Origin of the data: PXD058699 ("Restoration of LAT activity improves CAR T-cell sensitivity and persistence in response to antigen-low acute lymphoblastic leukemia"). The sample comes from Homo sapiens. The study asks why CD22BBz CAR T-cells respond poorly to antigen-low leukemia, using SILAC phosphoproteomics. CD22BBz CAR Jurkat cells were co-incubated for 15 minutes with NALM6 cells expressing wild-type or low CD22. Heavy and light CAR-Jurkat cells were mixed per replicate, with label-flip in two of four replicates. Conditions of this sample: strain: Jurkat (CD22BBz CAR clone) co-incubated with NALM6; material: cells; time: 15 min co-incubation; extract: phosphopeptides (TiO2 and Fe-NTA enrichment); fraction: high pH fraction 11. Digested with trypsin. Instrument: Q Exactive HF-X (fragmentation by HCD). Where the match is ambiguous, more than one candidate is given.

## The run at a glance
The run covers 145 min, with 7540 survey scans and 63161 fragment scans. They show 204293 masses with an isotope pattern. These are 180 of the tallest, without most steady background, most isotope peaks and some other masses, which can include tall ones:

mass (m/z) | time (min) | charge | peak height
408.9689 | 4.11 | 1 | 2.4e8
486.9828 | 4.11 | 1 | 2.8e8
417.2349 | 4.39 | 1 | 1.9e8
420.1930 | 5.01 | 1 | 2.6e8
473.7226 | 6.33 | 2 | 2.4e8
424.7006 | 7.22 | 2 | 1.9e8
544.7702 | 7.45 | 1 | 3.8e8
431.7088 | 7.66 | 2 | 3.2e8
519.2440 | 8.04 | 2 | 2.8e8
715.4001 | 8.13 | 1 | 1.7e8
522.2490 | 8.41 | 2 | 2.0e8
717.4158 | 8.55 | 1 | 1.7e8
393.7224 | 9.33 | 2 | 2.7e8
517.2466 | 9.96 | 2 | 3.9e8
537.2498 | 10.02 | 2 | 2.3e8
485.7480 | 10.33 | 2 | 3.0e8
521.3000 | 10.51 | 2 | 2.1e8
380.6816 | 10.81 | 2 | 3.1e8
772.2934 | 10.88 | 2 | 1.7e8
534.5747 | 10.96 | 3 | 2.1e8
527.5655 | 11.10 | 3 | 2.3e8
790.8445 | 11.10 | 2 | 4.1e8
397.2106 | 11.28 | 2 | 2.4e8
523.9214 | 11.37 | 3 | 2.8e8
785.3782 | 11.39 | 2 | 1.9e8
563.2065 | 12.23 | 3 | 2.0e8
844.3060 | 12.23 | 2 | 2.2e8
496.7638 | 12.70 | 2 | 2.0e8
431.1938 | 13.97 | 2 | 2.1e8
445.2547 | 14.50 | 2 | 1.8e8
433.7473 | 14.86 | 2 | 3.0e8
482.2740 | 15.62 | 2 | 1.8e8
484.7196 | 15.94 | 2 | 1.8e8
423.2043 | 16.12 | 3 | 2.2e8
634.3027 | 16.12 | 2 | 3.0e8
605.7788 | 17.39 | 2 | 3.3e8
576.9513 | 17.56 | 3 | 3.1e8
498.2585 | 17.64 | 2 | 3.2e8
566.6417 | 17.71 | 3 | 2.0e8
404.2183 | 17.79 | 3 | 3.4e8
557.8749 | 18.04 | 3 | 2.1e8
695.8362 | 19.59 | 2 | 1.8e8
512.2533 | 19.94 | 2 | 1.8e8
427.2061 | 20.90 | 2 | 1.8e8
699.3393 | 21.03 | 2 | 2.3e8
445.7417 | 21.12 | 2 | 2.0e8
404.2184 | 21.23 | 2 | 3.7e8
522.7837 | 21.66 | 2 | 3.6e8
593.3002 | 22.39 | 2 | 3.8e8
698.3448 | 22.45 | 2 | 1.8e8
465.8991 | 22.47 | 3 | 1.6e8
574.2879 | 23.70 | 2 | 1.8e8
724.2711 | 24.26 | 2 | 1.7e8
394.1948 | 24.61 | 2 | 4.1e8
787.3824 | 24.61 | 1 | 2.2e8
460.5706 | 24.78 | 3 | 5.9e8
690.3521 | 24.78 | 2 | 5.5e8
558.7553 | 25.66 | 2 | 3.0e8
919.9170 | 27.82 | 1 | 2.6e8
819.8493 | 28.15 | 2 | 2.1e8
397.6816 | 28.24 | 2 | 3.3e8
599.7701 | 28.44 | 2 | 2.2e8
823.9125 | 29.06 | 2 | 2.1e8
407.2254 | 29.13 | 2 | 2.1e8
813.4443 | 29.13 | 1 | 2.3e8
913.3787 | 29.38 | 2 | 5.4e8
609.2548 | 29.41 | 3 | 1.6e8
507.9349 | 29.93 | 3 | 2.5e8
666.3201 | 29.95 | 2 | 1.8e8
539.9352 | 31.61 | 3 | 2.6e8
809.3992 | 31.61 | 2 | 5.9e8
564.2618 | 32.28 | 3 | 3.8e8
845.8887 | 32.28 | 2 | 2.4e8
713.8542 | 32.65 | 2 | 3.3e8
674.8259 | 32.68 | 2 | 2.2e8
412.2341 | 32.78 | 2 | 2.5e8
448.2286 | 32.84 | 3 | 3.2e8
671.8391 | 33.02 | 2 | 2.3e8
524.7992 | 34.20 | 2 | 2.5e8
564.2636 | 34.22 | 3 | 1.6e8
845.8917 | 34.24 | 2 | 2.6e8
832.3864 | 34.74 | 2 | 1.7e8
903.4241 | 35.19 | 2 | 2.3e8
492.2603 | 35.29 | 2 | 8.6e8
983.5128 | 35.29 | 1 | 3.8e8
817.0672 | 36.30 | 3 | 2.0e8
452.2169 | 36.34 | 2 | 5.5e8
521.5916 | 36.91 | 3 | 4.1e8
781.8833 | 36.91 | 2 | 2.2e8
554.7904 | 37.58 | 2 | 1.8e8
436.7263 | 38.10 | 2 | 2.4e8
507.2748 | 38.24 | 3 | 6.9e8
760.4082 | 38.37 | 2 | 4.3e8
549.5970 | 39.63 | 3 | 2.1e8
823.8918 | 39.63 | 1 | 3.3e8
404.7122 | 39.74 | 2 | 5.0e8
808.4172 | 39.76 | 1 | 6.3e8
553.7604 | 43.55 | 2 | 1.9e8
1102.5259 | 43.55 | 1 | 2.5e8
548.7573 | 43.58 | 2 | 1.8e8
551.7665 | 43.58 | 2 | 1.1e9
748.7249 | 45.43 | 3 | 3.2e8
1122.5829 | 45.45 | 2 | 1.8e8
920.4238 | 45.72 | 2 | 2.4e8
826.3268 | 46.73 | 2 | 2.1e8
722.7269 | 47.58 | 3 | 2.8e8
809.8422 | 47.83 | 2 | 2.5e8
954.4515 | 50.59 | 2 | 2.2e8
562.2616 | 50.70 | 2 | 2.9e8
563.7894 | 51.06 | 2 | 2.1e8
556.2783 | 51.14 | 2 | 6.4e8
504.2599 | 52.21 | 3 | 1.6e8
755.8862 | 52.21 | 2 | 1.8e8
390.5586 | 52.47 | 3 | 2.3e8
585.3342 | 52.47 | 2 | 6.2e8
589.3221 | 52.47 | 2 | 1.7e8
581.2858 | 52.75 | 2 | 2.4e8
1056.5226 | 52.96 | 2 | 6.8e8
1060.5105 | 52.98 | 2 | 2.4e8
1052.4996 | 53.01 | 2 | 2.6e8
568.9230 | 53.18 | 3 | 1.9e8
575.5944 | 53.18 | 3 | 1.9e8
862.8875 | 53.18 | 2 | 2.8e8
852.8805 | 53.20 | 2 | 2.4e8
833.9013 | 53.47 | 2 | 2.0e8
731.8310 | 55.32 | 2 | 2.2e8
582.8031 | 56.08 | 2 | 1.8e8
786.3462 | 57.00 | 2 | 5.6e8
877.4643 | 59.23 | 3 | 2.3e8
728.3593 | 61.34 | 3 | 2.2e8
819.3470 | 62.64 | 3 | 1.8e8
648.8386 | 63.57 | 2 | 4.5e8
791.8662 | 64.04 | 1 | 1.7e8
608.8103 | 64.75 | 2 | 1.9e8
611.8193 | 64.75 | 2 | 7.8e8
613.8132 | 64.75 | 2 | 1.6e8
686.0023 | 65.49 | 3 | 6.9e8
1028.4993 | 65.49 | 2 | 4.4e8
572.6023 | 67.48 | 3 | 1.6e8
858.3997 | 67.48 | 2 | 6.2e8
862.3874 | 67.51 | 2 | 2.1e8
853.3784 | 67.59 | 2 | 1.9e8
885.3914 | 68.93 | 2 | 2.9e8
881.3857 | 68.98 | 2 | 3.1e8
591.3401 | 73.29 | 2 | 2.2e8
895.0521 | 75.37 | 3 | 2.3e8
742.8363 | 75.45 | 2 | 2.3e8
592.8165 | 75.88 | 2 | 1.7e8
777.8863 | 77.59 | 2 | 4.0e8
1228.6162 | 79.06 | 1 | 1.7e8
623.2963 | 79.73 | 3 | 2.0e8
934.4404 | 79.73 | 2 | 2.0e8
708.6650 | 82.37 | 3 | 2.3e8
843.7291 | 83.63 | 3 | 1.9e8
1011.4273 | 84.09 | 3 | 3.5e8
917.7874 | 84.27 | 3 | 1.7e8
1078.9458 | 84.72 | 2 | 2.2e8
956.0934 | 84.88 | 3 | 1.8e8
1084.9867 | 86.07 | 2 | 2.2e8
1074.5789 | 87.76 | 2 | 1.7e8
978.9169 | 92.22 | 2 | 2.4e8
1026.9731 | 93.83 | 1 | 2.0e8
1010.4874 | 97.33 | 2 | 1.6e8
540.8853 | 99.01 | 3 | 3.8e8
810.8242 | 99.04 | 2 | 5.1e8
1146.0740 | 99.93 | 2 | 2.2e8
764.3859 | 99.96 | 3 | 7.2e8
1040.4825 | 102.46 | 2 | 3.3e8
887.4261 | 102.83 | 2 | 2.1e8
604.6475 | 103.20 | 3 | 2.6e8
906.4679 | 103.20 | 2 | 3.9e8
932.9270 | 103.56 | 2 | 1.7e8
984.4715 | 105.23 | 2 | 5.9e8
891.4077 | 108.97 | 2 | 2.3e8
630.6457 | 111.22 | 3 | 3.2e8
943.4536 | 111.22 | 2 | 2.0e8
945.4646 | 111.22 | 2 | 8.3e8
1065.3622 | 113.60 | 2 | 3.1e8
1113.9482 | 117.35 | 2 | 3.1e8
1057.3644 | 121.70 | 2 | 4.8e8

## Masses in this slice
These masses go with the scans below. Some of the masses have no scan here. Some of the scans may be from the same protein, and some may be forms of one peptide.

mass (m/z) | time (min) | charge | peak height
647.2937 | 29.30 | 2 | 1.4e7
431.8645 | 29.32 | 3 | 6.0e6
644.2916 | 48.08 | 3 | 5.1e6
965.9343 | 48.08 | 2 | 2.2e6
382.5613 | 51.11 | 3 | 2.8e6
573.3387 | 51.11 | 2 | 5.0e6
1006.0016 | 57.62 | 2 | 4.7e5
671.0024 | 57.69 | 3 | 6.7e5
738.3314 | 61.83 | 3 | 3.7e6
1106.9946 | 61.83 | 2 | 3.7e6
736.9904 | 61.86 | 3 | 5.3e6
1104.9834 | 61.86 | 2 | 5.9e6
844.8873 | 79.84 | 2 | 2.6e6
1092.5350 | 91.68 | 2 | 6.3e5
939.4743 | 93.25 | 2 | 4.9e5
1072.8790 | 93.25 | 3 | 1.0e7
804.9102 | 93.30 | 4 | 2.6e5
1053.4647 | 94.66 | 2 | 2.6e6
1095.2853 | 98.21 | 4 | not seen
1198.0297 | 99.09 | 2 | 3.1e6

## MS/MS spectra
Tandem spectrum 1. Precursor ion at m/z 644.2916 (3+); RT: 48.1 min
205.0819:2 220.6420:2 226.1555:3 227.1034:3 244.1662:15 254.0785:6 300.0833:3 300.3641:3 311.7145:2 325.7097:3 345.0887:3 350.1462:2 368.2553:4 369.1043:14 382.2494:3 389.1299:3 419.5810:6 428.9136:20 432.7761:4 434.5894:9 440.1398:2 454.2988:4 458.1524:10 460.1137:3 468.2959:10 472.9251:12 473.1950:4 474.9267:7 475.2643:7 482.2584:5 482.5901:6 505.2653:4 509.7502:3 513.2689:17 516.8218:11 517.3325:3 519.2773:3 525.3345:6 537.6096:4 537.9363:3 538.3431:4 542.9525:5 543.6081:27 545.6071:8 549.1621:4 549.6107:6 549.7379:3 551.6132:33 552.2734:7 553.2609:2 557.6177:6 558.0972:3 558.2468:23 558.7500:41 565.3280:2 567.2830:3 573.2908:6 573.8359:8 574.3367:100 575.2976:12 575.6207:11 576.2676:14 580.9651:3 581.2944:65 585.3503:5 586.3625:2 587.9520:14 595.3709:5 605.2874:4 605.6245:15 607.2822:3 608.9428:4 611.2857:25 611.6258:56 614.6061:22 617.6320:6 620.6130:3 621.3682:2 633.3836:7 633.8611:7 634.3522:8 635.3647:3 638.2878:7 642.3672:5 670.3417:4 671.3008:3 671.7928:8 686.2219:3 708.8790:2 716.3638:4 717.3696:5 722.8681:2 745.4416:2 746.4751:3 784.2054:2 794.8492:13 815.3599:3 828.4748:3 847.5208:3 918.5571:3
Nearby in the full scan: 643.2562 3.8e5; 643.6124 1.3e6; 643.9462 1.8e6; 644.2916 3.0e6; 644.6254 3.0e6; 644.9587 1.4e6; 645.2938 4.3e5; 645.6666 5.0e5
Putative IDs:
1. DR(+6)R(+6)PLLTAPDHC(cam)S(ph)DDA: very strong
Source protein: RNA exonuclease 4 (REXO4, Q9GZR2)
Peak identities: y2 at 205.0819; b3²⁺ at 220.6420; b5²⁺ at 325.7097; internal PDH at 350.1462; b6²⁺ at 382.2494; y4-H3PO4 at 389.1299; b7²⁺ at 432.7761; b8²⁺ at 468.2959; b9²⁺ at 516.8218; y5-H3PO4 at 549.1621; b10-H2O²⁺ at 565.3280; b10²⁺ at 574.3367; precursor-H3PO4³⁺ at 611.6258; b5-NH3 at 633.3836; b11-H2O²⁺ at 633.8611; b11-NH3²⁺ at 634.3522; precursor-H2O³⁺ at 638.2878; y6-H3PO4 at 686.2219; b6-NH3 at 746.4751; y6 at 784.2054; b7-NH3 at 847.5208; b8-NH3 at 918.5571

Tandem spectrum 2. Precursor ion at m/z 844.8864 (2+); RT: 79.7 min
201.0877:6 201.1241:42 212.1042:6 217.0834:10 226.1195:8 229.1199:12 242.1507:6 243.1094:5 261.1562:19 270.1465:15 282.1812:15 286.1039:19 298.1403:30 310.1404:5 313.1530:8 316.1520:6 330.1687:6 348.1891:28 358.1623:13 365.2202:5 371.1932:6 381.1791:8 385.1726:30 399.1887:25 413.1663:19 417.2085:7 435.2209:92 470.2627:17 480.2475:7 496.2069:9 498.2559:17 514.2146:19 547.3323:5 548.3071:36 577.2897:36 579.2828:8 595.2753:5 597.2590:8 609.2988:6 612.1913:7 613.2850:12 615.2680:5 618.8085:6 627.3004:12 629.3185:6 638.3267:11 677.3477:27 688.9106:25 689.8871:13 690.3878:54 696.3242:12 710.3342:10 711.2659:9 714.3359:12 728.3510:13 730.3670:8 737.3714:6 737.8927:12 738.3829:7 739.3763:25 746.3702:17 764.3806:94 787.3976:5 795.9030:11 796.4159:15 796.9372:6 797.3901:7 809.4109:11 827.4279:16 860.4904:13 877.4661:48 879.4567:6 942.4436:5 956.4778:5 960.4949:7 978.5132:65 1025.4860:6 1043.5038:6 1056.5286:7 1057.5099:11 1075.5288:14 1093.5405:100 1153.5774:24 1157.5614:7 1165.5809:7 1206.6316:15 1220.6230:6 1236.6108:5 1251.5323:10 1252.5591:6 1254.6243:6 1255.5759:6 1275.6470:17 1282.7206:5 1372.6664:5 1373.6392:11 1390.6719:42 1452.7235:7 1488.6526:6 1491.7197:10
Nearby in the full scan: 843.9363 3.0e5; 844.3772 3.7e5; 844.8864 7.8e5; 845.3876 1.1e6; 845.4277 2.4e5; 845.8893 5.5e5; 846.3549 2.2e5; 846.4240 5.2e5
Putative IDs:
1. VTDS(ph)LDTLSEISSNK: very strong
Source protein: CAP-Gly domain-containing linker protein 4 (CLIP4, Q8N3C7)
Peak identities: b2 at 201.1241; internal TD at 217.0834; internal LD at 229.1199; y2 at 261.1562; b3-H2O at 298.1403; b3 at 316.1520; internal LDT at 330.1687; y3 at 348.1891; b4-H3PO4 at 385.1726; y4-H2O at 417.2085; y4 at 435.2209; b5-H3PO4 at 498.2559; y5 at 548.3071; b6-H3PO4 at 613.2850; y12-H3PO4²⁺ at 638.3267; y6 at 677.3477; b6 at 711.2659; b7-H3PO4 at 714.3359; y7-H2O at 746.3702; y7 at 764.3806; precursor-H3PO4²⁺ at 795.9030; y8 at 877.4661; y9-H2O at 960.4949; y9 at 978.5132; y10-H2O at 1075.5288; y10 at 1093.5405; y11 at 1206.6316; y12-H3PO4 at 1275.6470; y13-H3PO4 at 1390.6719; y13 at 1488.6526; y14-H3PO4 at 1491.7197

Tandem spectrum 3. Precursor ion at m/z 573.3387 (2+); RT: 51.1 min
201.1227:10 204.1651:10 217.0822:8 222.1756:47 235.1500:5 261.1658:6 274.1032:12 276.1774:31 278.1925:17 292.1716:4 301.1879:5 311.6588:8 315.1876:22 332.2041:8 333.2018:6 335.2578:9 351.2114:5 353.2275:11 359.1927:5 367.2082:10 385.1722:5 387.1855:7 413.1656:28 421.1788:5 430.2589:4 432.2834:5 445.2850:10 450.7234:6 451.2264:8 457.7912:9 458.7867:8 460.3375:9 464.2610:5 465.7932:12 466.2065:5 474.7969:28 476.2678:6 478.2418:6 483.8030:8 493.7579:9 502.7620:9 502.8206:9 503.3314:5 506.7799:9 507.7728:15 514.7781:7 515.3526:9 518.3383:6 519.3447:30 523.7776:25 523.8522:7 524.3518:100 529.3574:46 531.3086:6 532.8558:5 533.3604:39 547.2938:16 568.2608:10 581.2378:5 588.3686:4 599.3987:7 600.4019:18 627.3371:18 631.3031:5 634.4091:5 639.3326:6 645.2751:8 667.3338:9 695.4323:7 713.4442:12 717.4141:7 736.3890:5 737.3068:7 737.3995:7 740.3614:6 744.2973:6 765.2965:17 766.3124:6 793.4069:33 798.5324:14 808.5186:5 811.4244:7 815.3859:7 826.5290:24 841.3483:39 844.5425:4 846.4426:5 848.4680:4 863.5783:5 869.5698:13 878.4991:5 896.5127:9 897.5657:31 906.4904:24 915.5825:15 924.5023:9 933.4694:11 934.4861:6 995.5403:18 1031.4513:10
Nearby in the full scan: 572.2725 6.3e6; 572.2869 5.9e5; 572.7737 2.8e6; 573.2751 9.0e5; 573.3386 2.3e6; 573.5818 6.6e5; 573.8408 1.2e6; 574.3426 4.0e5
Putative IDs:
1. ALIR(+6)S(ph)PSLAK(+4): very strong
Source protein: Low density lipoprotein receptor adapter protein 1 (LDLRAP1, Q5SW96)
Peak identities: y2-H2O at 204.1651; y2 at 222.1756; y3 at 335.2578; y8-H3PO4²⁺ at 432.2834; b4 at 460.3375; y5 at 519.3447; precursor-H3PO4²⁺ at 524.3518; b5-H3PO4 at 529.3574; y6-H3PO4 at 588.3686; b5 at 627.3371; b7-H3PO4 at 713.4442; b7-H2O at 793.4069; b7 at 811.4244; b8-H3PO4 at 826.5290; y7 at 848.4680; y8-H3PO4 at 863.5783; a8 at 896.5127; b9-H3PO4 at 897.5657; b8-H2O at 906.4904; b8 at 924.5023; b9 at 995.5403

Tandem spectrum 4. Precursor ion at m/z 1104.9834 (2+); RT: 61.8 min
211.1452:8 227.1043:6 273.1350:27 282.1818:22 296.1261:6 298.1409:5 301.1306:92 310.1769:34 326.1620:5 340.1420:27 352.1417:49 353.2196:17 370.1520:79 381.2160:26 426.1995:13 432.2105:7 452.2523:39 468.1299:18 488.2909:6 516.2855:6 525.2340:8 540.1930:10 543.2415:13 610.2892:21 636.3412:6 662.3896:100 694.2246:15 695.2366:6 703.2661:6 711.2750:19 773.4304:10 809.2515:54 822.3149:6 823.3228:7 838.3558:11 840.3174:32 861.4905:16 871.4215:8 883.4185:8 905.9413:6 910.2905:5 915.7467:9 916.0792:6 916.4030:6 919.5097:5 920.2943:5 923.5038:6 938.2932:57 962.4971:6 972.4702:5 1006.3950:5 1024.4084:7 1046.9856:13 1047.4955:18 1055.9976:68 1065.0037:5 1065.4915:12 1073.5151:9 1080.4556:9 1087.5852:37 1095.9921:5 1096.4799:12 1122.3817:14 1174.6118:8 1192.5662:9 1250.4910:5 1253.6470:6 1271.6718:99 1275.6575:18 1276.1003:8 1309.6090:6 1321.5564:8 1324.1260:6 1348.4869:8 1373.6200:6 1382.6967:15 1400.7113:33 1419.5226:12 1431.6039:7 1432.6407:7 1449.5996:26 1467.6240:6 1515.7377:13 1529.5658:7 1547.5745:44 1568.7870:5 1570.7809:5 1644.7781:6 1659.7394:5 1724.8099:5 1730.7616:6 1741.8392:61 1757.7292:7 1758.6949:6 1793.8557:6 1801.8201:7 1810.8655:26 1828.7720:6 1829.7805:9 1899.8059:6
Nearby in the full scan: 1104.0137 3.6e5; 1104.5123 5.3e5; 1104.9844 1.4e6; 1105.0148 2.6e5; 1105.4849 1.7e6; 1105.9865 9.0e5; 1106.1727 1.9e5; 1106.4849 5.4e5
Putative IDs:
1. HYS(ph)PEDEPSPEAQPIAAYK: very strong
Source protein: Uncharacterized protein FLJ45252 (Q6ZSR9)
Peak identities: internal PI at 211.1452; internal PE at 227.1043; a2 at 273.1350; internal PIA at 282.1818; internal PEA at 298.1409; b2 at 301.1306; y2 at 310.1769; internal PIAA at 353.2196; b3-H3PO4 at 370.1520; y3 at 381.2160; internal PEAQ at 426.1995; y4 at 452.2523; b3 at 468.1299; internal PIAAY at 516.2855; internal PSPEAQ at 610.2892; y12²⁺ at 636.3412; y6 at 662.3896; b5 at 694.2246; b6-H3PO4 at 711.2750; y7-NH3 at 773.4304; b6 at 809.2515; b7-H3PO4 at 840.3174; y8 at 861.4905; y16²⁺ at 871.4215; y17-H3PO4²⁺ at 905.9413; b7-H2O at 920.2943; b7 at 938.2932; b9-H3PO4 at 1024.4084; precursor-H3PO4²⁺ at 1055.9976; y10 at 1087.5852; precursor-H2O²⁺ at 1095.9921; precursor-NH3²⁺ at 1096.4799; b9 at 1122.3817; y11 at 1174.6118; b11-H3PO4 at 1250.4910; y12-H2O at 1253.6470; y12 at 1271.6718; b12-H3PO4 at 1321.5564; b11 at 1348.4869; y13-H2O at 1382.6967; y13 at 1400.7113; b12 at 1419.5226; b13-H3PO4 at 1449.5996; y14 at 1515.7377; b13-H2O at 1529.5658; b13 at 1547.5745; y15 at 1644.7781; b15-H3PO4 at 1659.7394; y16-NH3 at 1724.8099; b16-H3PO4 at 1730.7616; y16 at 1741.8392; b15 at 1757.7292; b17-H3PO4 at 1801.8201; y17-H3PO4 at 1810.8655; b16 at 1828.7720; b16 M+1 at 1829.7805; b17 at 1899.8059

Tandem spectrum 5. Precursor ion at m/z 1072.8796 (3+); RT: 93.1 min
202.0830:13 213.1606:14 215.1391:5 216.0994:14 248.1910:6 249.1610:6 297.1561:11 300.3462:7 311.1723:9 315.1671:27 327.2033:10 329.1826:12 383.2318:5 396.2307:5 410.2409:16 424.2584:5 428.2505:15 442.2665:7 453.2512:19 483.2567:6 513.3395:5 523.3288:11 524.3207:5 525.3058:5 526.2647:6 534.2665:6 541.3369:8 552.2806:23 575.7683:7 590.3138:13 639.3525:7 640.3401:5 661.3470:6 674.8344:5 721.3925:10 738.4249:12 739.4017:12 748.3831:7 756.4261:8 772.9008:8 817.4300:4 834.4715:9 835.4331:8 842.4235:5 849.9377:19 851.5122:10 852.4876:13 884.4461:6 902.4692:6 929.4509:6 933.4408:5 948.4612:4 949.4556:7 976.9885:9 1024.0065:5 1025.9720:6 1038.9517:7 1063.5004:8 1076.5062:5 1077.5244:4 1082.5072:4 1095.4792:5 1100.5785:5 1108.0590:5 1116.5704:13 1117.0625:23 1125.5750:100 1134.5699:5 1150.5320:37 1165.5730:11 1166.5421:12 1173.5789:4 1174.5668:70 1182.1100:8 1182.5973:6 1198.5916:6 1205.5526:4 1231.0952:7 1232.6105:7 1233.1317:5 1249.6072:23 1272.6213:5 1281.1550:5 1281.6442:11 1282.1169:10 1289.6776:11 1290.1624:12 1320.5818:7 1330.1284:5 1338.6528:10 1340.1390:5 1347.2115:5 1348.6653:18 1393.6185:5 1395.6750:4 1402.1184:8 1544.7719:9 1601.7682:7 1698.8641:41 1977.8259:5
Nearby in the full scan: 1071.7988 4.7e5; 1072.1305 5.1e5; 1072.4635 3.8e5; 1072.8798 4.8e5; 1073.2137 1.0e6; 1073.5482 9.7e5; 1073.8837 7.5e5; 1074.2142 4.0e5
Putative IDs:
1. LVNTLNTIPSLGQS(ph)PGPVVVSNNSSAHGSQR(+6): very strong
Source protein: Pogo transposable element with ZNF domain (POGZ, Q7Z3K3)
Peak identities: internal SN at 202.0830; b2 at 213.1606; internal TL at 215.1391; internal NT at 216.0994; internal VNT-H2O at 297.1561; internal NTL-H2O at 311.1723; internal VNT at 315.1671; b3 at 327.2033; internal NTL at 329.1826; y3 at 396.2307; b4-H2O at 410.2409; b4 at 428.2505; internal LNTI at 442.2665; y4 at 453.2512; internal PSLGQ at 483.2567; a5 at 513.3395; b5-H2O at 523.3288; b5 at 541.3369; y11²⁺ at 575.7683; y5 at 590.3138; y6 at 661.3470; y13²⁺ at 674.8344; b7-H2O at 738.4249; b7-NH3 at 739.4017; y7 at 748.3831; b7 at 756.4261; y15²⁺ at 772.9008; y17²⁺ at 849.9377; b8-H2O at 851.5122; b8-NH3 at 852.4876; y18-H3PO4²⁺ at 884.4461; y18²⁺ at 933.4408; y19-H3PO4²⁺ at 948.4612; y9 at 949.4556; y20-H3PO4²⁺ at 976.9885; y20²⁺ at 1025.9720; y10 at 1063.5004; y21²⁺ at 1082.5072; y23-H3PO4²⁺ at 1125.5750; y11 at 1150.5320; y23-H2O²⁺ at 1165.5730; y23²⁺ at 1174.5668; y24-H3PO4²⁺ at 1182.1100; y24²⁺ at 1231.0952; y12 at 1249.6072; y25-H2O²⁺ at 1272.6213; y25²⁺ at 1281.6442; y26-H3PO4²⁺ at 1289.6776; y26-NH3²⁺ at 1330.1284; y26²⁺ at 1338.6528; y13 at 1348.6653; y15 at 1544.7719; y17 at 1698.8641

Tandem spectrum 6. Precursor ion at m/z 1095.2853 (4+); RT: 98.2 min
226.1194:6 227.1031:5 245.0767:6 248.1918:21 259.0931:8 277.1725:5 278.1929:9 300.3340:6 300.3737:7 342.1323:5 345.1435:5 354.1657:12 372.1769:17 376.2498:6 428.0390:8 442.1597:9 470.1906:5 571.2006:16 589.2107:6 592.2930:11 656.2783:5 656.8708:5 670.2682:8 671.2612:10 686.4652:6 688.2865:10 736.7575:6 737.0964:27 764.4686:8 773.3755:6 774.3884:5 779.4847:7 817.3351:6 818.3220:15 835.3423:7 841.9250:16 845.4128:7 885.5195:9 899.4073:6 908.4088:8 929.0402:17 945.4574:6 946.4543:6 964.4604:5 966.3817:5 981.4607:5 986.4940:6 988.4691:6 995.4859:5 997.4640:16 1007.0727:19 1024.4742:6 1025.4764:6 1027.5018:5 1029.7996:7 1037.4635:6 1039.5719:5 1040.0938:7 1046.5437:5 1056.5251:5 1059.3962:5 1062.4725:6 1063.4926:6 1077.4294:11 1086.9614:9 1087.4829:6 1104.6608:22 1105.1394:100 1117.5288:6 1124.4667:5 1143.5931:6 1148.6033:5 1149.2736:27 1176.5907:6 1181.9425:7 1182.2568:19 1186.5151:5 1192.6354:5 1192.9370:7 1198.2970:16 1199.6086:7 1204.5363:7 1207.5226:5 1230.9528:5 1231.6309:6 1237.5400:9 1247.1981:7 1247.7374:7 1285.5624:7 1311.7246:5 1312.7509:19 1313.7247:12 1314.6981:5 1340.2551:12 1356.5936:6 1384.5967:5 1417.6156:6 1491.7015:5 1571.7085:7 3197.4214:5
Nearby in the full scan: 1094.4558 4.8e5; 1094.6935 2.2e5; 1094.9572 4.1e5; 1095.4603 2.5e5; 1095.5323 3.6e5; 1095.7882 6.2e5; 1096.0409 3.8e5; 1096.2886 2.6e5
Putative IDs:
1. ENTDEVFPDEQLS(ph)DGENGIPVGVSPDK(+4)LPGSLGHPR(+6)PQEK(+4): strong
Source protein: Tau-tubulin kinase 2 (TTBK2, Q6IQ55)
Peak identities: internal PDE at 342.1323; b3 at 345.1435; b4-H2O at 442.1597; internal PDEQ at 470.1906; b5-H2O at 571.2006; b5 at 589.2107; y12²⁺ at 656.8708; b6-H2O at 670.2682; b6-NH3 at 671.2612; b6 at 688.2865; y21³⁺ at 737.0964; y6 at 764.4686; y14²⁺ at 779.4847; b7-H2O at 817.3351; b7-NH3 at 818.3220; b7 at 835.3423; y16²⁺ at 885.5195; y17²⁺ at 929.0402; y19²⁺ at 1007.0727; y21²⁺ at 1105.1394; y33³⁺ at 1181.9425; y34³⁺ at 1230.9528; y24²⁺ at 1247.1981; y25²⁺ at 1311.7246; y12 at 1312.7509; y26²⁺ at 1340.2551; b12 at 1417.6156

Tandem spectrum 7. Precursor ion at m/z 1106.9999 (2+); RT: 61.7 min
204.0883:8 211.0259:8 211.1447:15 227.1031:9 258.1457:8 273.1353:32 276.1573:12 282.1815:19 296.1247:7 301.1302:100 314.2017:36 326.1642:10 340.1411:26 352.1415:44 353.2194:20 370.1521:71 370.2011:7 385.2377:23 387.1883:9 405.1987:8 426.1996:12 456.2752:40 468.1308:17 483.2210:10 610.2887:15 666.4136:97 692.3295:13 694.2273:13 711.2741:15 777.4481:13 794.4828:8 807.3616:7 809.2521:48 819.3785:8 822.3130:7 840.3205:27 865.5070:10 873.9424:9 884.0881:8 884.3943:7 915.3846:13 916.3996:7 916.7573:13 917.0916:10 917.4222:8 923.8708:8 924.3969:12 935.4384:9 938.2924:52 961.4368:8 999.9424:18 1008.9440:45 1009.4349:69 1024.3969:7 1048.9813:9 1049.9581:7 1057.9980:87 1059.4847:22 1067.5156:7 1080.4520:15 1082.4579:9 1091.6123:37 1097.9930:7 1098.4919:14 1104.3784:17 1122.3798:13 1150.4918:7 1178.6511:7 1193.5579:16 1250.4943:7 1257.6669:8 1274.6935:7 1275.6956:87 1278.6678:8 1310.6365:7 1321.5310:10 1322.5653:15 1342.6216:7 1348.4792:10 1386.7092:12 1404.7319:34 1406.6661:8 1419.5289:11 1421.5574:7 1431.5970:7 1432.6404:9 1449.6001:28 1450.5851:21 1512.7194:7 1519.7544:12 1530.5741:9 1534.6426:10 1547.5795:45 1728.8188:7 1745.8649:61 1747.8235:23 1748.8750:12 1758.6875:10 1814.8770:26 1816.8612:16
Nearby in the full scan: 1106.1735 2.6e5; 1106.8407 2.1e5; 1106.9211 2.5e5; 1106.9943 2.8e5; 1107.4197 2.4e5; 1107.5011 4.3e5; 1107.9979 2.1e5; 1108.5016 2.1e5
Compared with scan 4, the neutral mass is about 4.03 Da heavier. Shared peaks include scan 4's b3, b5, b6, b7, b9, b11, b12 and b13. Moved by the same mass: scan 4's y2 to 314.2017, y4 to 456.2752, y6 to 666.4136, y8 to 865.5070, y10 to 1091.6123.
Putative IDs:
1. HYS(ph)PEDEPSPEAQPIAAYK(+4): strong
Source protein: Uncharacterized protein FLJ45252 (Q6ZSR9)
Peak identities: internal PI at 211.1447; internal PE at 227.1031; a2 at 273.1353; internal PIA at 282.1815; b2 at 301.1302; y2 at 314.2017; internal PIAA at 353.2194; b3-H3PO4 at 370.1521; y3 at 385.2377; internal PEAQ at 426.1996; y4 at 456.2752; b3 at 468.1308; internal PSPEAQ at 610.2887; y6 at 666.4136; b5 at 694.2273; b6-H3PO4 at 711.2741; y7-NH3 at 777.4481; y7 at 794.4828; b6 at 809.2521; b7-H3PO4 at 840.3205; y8 at 865.5070; b7 at 938.2924; b9-H3PO4 at 1024.3969; precursor-H3PO4²⁺ at 1057.9980; y10 at 1091.6123; precursor-H2O²⁺ at 1097.9930; precursor-NH3²⁺ at 1098.4919; b9-H2O at 1104.3784; b9 at 1122.3798; y11 at 1178.6511; b11-H3PO4 at 1250.4943; y12-H2O at 1257.6669; y12 at 1275.6956; b12-H3PO4 at 1321.5310; b11 at 1348.4792; y13-H2O at 1386.7092; y13 at 1404.7319; b12 at 1419.5289; b13-H3PO4 at 1449.6001; y14 at 1519.7544; b13 at 1547.5795; y16-NH3 at 1728.8188; y16 at 1745.8649; y17-H3PO4 at 1814.8770

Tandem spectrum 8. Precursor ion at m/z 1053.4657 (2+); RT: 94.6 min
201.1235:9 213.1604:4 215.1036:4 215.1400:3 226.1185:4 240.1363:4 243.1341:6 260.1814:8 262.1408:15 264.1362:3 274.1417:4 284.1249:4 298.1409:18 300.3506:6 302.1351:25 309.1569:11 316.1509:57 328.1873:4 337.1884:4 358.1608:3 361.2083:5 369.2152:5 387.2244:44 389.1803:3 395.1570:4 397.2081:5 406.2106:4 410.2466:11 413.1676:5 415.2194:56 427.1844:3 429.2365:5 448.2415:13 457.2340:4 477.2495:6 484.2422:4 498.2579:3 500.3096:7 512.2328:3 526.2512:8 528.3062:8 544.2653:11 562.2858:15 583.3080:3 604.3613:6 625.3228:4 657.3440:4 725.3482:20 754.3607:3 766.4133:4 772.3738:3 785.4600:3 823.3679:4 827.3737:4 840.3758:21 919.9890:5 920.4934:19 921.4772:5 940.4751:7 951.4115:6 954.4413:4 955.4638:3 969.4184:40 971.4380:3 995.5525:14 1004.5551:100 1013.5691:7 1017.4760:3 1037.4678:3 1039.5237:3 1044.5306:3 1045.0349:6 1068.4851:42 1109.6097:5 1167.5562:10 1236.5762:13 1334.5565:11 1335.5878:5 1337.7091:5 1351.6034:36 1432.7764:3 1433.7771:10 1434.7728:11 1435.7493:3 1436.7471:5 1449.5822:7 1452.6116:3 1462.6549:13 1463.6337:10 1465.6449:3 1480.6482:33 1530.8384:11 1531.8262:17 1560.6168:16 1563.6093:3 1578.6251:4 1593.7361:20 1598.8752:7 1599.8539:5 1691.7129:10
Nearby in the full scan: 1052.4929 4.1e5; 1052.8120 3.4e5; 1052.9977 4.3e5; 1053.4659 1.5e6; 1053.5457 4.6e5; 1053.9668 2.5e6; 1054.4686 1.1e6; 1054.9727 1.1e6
Putative IDs:
1. ISDVIEDS(ph)VVEDYNSVDK: very strong
Source protein: Pogo transposable element with ZNF domain (POGZ, Q7Z3K3)
Peak identities: b2 at 201.1235; internal VI at 213.1604; internal DV at 215.1036; internal IE-CO at 215.1400; internal IE at 243.1341; y2 at 262.1408; internal SDV-H2O at 284.1249; b3-H2O at 298.1409; internal SDV at 302.1351; b3 at 316.1509; internal DVI at 328.1873; internal IED at 358.1608; y3 at 361.2083; a4 at 387.2244; b4-H2O at 397.2081; b4 at 415.2194; y4 at 448.2415; internal DVIE at 457.2340; a5 at 500.3096; b5 at 528.3062; y5 at 562.2858; b6 at 657.3440; y6 at 725.3482; b7-H2O at 754.3607; b7 at 772.3738; y7 at 840.3758; y8-H2O at 951.4115; y8 at 969.4184; y9 at 1068.4851; y10 at 1167.5562; y11-H3PO4 at 1236.5762; y11 at 1334.5565; y12-H3PO4 at 1351.6034; y12 at 1449.5822; y13-H3PO4 at 1480.6482; y13-H2O at 1560.6168; y13 at 1578.6251; y14-H3PO4 at 1593.7361; y14 at 1691.7129

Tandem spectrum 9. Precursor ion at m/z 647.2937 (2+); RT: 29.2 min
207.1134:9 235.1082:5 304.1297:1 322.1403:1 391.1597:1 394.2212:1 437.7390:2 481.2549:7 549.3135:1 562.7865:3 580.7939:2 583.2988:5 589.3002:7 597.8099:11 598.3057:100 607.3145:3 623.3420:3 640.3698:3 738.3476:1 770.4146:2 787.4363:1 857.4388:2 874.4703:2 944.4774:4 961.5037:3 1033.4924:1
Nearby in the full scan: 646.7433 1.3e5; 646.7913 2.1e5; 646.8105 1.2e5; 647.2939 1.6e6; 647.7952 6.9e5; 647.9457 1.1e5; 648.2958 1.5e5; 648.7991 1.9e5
Putative IDs:
1. AYSSFGGGR(+6)GS(ph)R(+6): strong
Source protein: Eukaryotic translation initiation factor 4H (EIF4H, Q15056)
Peak identities: a2 at 207.1134; b2 at 235.1082; b3-H2O at 304.1297; b3 at 322.1403; b4-H2O at 391.1597; y8-H3PO4²⁺ at 394.2212; y9-H3PO4²⁺ at 437.7390; y10-H3PO4²⁺ at 481.2549; y11-H3PO4²⁺ at 562.7865; precursor-H3PO4²⁺ at 598.3057; y7-H3PO4 at 640.3698; y7 at 738.3476; y8-H3PO4 at 787.4363; y9-H3PO4 at 874.4703; y10-H3PO4 at 961.5037

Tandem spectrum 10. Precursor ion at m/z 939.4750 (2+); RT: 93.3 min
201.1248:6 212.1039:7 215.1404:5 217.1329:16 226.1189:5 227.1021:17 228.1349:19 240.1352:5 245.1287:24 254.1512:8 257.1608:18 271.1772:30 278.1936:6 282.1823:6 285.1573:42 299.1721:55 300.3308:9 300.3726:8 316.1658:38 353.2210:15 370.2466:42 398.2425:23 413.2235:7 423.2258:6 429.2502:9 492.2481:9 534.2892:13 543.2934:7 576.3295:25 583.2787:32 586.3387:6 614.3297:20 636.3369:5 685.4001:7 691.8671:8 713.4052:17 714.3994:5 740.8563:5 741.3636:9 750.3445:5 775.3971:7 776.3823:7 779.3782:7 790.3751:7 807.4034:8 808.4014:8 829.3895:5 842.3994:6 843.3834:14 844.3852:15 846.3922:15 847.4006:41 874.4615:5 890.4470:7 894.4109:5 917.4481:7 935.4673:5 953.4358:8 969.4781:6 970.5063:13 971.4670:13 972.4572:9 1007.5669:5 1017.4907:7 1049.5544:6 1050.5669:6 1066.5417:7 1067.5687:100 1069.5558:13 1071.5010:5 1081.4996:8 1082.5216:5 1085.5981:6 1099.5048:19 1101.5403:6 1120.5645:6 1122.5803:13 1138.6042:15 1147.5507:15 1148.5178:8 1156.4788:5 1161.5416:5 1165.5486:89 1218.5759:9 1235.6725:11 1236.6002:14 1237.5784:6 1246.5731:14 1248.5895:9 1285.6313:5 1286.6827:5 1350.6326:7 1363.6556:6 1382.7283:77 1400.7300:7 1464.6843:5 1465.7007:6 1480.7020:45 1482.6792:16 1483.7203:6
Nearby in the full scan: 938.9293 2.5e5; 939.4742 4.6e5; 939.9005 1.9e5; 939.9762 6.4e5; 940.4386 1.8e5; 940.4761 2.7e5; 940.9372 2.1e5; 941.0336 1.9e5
Putative IDs:
1. LGGAVPFAPPEVS(ph)PEQAK(+4): strong
Source protein: Uncharacterized protein FLJ45252 (Q6ZSR9)
Peak identities: internal PF-CO at 217.1329; internal PE at 227.1021; b3 at 228.1349; internal PF at 245.1287; a4 at 271.1772; internal GGAV at 285.1573; b4 at 299.1721; internal PFA at 316.1658; a5 at 370.2466; b5 at 398.2425; internal PPEV at 423.2258; y10-H3PO4²⁺ at 534.2892; y5 at 576.3295; y10²⁺ at 583.2787; y13-H3PO4²⁺ at 691.8671; b8 at 713.4052; y13²⁺ at 740.8563; y13²⁺ M+1 at 741.3636; y7 at 842.3994; y8-H2O at 953.4358; y9-H3PO4 at 970.5063; y10-H3PO4 at 1067.5687; y11-H3PO4 at 1138.6042; y10-H2O at 1147.5507; y10-NH3 at 1148.5178; y10 at 1165.5486; y11-H2O at 1218.5759; y11 at 1236.6002; y13-H3PO4 at 1382.7283; y13 at 1480.7020

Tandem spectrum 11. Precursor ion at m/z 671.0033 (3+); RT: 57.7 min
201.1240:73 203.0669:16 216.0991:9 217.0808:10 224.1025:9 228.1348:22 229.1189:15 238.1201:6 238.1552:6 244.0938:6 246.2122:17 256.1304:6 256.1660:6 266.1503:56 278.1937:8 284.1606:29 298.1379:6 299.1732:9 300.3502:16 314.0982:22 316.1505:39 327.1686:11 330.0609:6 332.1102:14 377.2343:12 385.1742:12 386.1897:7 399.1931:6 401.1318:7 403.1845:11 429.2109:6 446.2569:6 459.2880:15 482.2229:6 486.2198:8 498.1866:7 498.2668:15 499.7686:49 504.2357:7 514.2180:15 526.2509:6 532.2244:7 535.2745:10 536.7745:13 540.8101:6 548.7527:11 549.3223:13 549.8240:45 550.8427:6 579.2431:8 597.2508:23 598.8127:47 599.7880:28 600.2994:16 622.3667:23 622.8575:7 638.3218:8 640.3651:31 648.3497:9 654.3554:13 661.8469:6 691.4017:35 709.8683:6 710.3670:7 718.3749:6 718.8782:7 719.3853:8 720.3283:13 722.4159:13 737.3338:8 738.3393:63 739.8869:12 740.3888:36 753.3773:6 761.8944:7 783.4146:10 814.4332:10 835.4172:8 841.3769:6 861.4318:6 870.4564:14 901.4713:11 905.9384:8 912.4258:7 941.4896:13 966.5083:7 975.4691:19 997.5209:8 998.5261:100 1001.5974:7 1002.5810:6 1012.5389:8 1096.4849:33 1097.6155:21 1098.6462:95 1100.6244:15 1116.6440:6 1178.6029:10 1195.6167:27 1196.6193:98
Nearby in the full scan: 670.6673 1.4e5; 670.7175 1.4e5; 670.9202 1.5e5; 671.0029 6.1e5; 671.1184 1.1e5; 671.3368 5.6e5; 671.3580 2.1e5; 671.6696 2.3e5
Putative IDs:
1. SLDSEPSVPSAAK(+4)PPS(ph)PEK(+4): very strong
Source protein: Pogo transposable element with ZNF domain (POGZ, Q7Z3K3)
Peak identities: b2 at 201.1240; internal DS at 203.0669; internal SE at 217.0808; internal LD at 229.1189; internal PSA-H2O at 238.1201; internal PSA at 256.1304; internal PSV-H2O at 266.1503; internal PSV at 284.1606; b3-H2O at 298.1379; internal DSE-H2O at 314.0982; b3 at 316.1505; internal PSAA at 327.1686; internal DSE at 332.1102; y3 at 377.2343; b4-H2O at 385.1742; b4 at 403.1845; y4-H3PO4 at 446.2569; internal PSAAK(+4) at 459.2880; b5-H2O at 514.2180; b5 at 532.2244; y11-H3PO4²⁺ at 549.8240; y11²⁺ at 598.8127; y6-H3PO4 at 640.3651; y12²⁺ at 648.3497; y14-H3PO4²⁺ at 691.4017; y6-H2O at 720.3283; y6 at 738.3393; y14²⁺ at 740.3888; y7 at 870.4564; y17²⁺ at 905.9384; b9 at 912.4258; y8 at 941.4896; y10-H3PO4 at 1001.5974; y9 at 1012.5389; y11-H3PO4 at 1098.6462; y11-H2O at 1178.6029; y11 at 1196.6193

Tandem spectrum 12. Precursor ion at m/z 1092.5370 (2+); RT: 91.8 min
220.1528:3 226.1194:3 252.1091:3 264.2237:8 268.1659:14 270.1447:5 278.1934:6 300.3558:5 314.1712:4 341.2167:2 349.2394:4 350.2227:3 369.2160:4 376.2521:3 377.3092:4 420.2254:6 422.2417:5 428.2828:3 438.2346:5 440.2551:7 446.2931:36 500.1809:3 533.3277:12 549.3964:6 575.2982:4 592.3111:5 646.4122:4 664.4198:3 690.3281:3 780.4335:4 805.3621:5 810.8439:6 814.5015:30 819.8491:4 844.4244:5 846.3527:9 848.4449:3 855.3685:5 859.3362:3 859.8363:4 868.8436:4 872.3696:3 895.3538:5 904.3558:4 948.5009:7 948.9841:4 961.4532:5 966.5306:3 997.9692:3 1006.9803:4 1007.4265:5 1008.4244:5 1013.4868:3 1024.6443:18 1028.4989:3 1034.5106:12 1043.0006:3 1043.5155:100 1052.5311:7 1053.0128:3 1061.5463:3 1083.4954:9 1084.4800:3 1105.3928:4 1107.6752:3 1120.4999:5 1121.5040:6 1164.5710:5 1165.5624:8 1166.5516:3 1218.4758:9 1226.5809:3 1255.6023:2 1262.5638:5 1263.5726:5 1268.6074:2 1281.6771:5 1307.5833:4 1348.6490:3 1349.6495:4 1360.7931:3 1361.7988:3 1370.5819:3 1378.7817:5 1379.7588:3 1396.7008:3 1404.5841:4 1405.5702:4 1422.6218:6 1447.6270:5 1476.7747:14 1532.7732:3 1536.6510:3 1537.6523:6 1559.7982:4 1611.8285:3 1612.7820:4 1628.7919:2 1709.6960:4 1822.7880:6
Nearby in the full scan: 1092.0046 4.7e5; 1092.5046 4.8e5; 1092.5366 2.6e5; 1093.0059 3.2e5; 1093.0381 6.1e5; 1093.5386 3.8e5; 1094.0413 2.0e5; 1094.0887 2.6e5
Putative IDs:
1. TAPVAST(ph)PSST(ph)PIPALSPPTK(+4): weak
2. TAPVAS(ph)TPSST(ph)PIPALSPPTK(+4): very weak
3. TAPVAST(ph)PSS(ph)TPIPALSPPTK(+4): very weak
4. TAPVAS(ph)TPSS(ph)TPIPALSPPTK(+4): very weak
Source protein: Pogo transposable element with ZNF domain (POGZ, Q7Z3K3)
Peak identities (best match): internal APV at 268.1659; b3 at 270.1447; y3 at 349.2394; b4 at 369.2160; b5-H2O at 422.2417; y4-H2O at 428.2828; b5 at 440.2551; y4 at 446.2931; y5 at 533.3277; y6 at 646.4122; b8 at 805.3621; y8 at 814.5015; y19-NH3²⁺ at 997.9692; y10 at 1024.6443; y11-H3PO4 at 1107.6752; b13 at 1370.5819; y14-H3PO4 at 1378.7817; y14 at 1476.7747; y15-H3PO4 at 1559.7982

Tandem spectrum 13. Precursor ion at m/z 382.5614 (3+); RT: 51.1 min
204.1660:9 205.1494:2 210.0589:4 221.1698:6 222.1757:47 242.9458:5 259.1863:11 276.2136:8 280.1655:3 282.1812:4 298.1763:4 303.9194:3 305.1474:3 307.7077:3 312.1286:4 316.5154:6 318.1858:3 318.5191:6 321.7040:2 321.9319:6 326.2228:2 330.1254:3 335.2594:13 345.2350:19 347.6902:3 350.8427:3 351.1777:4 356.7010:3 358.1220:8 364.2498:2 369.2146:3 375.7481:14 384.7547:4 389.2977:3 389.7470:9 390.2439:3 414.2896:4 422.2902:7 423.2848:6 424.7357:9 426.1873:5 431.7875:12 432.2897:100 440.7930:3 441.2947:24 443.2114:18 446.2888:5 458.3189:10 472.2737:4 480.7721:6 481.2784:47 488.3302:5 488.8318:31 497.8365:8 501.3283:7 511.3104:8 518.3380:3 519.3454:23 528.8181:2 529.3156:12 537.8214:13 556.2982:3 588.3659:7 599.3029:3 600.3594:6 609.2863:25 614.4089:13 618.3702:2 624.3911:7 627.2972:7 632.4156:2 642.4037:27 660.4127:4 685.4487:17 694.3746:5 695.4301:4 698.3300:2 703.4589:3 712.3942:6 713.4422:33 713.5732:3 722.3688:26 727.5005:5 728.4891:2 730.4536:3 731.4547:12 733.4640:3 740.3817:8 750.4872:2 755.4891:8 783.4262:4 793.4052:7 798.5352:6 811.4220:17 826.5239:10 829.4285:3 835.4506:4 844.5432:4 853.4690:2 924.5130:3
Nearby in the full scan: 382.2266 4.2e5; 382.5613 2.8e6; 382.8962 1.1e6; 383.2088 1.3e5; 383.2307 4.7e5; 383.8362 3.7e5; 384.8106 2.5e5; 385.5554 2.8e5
The same neutral mass as scan 3, in a different charge state and at about the same time. The peaks in common include scan 3's b7, b8, y2, y3 and y5.
Putative IDs:
1. ALIR(+6)S(ph)PSLAK(+4): very strong
Source protein: Low density lipoprotein receptor adapter protein 1 (LDLRAP1, Q5SW96)
Peak identities: y2-H2O at 204.1660; y2-NH3 at 205.1494; y2 at 222.1757; internal IR(+6) at 276.2136; internal PSL-H2O at 280.1655; internal PSL at 298.1763; internal R(+6)S(ph) at 330.1254; y3 at 335.2594; internal PSLA at 369.2146; y7-H3PO4²⁺ at 375.7481; internal LIR(+6) at 389.2977; y4 at 422.2902; y7²⁺ at 424.7357; y8-H3PO4²⁺ at 432.2897; internal IR(+6)S(ph) at 443.2114; y8-H2O²⁺ at 472.2737; y8²⁺ at 481.2784; y9-H3PO4²⁺ at 488.8318; y5-H2O at 501.3283; y5 at 519.3454; y9-H2O²⁺ at 528.8181; y9²⁺ at 537.8214; internal LIR(+6)S(ph) at 556.2982; y6-H3PO4 at 588.3659; b7-H3PO4 at 713.4422; y7-H3PO4 at 750.4872; a7 at 783.4262; b7-H2O at 793.4052; b7 at 811.4220; b8-H3PO4 at 826.5239; b8 at 924.5130

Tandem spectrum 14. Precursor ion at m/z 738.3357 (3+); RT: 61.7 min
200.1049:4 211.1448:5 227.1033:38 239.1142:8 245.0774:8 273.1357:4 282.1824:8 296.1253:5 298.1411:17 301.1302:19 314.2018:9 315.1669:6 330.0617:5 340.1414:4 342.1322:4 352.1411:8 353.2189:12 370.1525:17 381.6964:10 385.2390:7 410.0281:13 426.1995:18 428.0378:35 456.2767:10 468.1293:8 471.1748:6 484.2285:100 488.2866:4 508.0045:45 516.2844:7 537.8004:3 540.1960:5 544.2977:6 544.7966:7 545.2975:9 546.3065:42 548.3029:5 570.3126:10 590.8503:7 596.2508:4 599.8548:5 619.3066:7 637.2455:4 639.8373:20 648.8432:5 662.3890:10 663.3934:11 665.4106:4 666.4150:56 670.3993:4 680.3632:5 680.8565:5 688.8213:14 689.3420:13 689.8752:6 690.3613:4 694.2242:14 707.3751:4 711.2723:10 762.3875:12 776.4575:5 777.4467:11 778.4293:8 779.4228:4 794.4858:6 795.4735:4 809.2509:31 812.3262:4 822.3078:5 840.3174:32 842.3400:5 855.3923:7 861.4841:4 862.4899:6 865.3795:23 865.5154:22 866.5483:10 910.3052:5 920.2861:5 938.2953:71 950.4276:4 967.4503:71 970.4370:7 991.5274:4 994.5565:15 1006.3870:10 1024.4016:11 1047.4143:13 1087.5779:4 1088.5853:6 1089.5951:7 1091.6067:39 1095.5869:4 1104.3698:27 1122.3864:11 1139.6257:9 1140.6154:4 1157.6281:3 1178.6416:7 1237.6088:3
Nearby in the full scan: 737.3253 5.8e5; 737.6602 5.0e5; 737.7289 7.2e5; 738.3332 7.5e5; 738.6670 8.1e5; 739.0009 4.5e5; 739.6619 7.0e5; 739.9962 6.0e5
The same neutral mass as scan 7, in a different charge state and at about the same time. Recurring here: that scan's b9, y2, y3, y4, y6, y8, y10 and y11.
Putative IDs:
1. HYS(ph)PEDEPSPEAQPIAAYK(+4): strong
Source protein: Uncharacterized protein FLJ45252 (Q6ZSR9)
Peak identities: a2 at 273.1357; internal PIA at 282.1824; internal PEA at 298.1411; b2 at 301.1302; y2 at 314.2018; internal PED at 342.1322; internal PIAA at 353.2189; b3-H3PO4 at 370.1525; y3 at 385.2390; internal PEAQ at 426.1995; y4 at 456.2767; b3 at 468.1293; internal PEDE at 471.1748; internal PIAAY at 516.2844; y10²⁺ at 546.3065; b5-H3PO4 at 596.2508; y6 at 666.4150; b5 at 694.2242; b6-H3PO4 at 711.2723; y7-NH3 at 777.4467; b6 at 809.2509; b7-H3PO4 at 840.3174; y8 at 865.5154; a7 at 910.3052; b7-H2O at 920.2861; b7 at 938.2953; y9 at 994.5565; b9-H3PO4 at 1024.4016; y10 at 1091.6067; b9-H2O at 1104.3698; b9 at 1122.3864; y11 at 1178.6416

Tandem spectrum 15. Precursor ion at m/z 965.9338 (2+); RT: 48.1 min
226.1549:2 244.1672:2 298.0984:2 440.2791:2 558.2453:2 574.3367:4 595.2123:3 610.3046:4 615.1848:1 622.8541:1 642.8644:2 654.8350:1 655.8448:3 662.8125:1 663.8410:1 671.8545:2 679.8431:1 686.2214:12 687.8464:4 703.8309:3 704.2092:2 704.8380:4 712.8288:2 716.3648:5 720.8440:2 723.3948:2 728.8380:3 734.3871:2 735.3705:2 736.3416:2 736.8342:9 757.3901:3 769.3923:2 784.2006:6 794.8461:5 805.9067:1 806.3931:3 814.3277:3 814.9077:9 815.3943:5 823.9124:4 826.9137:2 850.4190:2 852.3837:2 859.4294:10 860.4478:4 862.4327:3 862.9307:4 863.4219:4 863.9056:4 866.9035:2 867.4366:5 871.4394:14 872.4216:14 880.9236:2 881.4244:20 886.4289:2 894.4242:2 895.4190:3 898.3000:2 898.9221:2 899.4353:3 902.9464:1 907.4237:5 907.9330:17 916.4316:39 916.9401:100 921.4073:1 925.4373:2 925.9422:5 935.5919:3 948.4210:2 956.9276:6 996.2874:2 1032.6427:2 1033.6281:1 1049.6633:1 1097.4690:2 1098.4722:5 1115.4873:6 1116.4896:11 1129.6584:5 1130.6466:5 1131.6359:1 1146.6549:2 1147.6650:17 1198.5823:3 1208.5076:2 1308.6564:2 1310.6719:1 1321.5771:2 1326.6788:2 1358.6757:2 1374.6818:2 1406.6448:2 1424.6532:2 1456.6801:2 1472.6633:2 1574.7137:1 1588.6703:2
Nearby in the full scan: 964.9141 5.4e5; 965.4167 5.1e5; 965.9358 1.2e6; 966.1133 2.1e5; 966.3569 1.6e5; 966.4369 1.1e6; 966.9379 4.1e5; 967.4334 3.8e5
Putative IDs:
1. DR(+6)R(+6)PLLTAPDHC(cam)S(ph)DDA: very strong
Source protein: RNA exonuclease 4 (REXO4, Q9GZR2)
Peak identities: internal HC(cam) at 298.0984; b3 at 440.2791; b10²⁺ at 574.3367; b11²⁺ at 642.8644; y6-H3PO4 at 686.2214; b13-H3PO4²⁺ at 757.3901; y6 at 784.2006; b13²⁺ at 806.3931; b14-H3PO4²⁺ at 814.9077; y15-H3PO4²⁺ at 859.4294; b14²⁺ at 863.9056; b15-H3PO4²⁺ at 872.4216; y8-H3PO4 at 898.3000; precursor-H3PO4²⁺ at 916.9401; b15²⁺ at 921.4073; b8 at 935.5919; precursor-H2O²⁺ at 956.9276; y8 at 996.2874; b9 at 1032.6427; b10-H2O at 1129.6584; b10-NH3 at 1130.6466; b10 at 1147.6650

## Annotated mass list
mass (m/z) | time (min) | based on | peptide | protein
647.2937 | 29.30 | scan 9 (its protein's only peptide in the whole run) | AYSSFGGGR(+6)GS(ph)R(+6) | EIF4H (rests on one peptide)
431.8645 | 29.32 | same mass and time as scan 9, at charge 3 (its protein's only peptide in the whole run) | AYSSFGGGR(+6)GS(ph)R(+6) | EIF4H (rests on one peptide)
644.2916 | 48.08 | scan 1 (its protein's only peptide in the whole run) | DR(+6)R(+6)PLLTAPDHC(cam)S(ph)DDA | REXO4 (rests on one peptide)
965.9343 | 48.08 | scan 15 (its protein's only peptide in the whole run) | DR(+6)R(+6)PLLTAPDHC(cam)S(ph)DDA | REXO4 (rests on one peptide)
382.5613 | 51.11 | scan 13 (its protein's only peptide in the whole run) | ALIR(+6)S(ph)PSLAK(+4) | LDLRAP1 (rests on one peptide)
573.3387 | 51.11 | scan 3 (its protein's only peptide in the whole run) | ALIR(+6)S(ph)PSLAK(+4) | LDLRAP1 (rests on one peptide)
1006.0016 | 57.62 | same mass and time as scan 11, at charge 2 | SLDSEPSVPSAAK(+4)PPS(ph)PEK(+4) | POGZ
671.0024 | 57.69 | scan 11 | SLDSEPSVPSAAK(+4)PPS(ph)PEK(+4) | POGZ
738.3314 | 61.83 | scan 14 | HYS(ph)PEDEPSPEAQPIAAYK(+4) | Uncharacterized protein FLJ45252 (Q6ZSR9)
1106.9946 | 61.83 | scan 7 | HYS(ph)PEDEPSPEAQPIAAYK(+4) | Uncharacterized protein FLJ45252 (Q6ZSR9)
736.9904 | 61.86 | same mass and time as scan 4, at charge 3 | HYS(ph)PEDEPSPEAQPIAAYK | Uncharacterized protein FLJ45252 (Q6ZSR9)
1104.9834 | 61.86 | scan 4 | HYS(ph)PEDEPSPEAQPIAAYK | Uncharacterized protein FLJ45252 (Q6ZSR9)
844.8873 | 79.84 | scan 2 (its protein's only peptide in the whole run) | VTDS(ph)LDTLSEISSNK | CLIP4 (rests on one peptide)
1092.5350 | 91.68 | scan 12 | TAPVAST(ph)PSST(ph)PIPALSPPTK(+4) (site uncertain) | POGZ
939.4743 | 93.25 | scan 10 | LGGAVPFAPPEVS(ph)PEQAK(+4) | Uncharacterized protein FLJ45252 (Q6ZSR9)
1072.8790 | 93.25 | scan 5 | LVNTLNTIPSLGQS(ph)PGPVVVSNNSSAHGSQR(+6) | POGZ
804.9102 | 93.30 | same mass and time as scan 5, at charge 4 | LVNTLNTIPSLGQS(ph)PGPVVVSNNSSAHGSQR(+6) | POGZ
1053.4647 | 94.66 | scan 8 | ISDVIEDS(ph)VVEDYNSVDK | POGZ
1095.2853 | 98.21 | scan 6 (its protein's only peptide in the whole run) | ENTDEVFPDEQLS(ph)DGENGIPVGVSPDK(+4)LPGSLGHPR(+6)PQEK(+4) | TTBK2 (rests on one peptide)
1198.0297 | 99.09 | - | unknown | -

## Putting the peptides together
- Scans 4, 7, 10 and 14: 2 peptides of Uncharacterized protein FLJ45252 (Q6ZSR9). These scans cover residues 81-98 and 292-310 of its 355 residues.
- Scans 5, 8, 11 and 12: 4 peptides of Pogo transposable element with ZNF domain (POGZ, Q7Z3K3). These scans cover residues 21-38, 320-350 and 410-449 of its 1410 residues.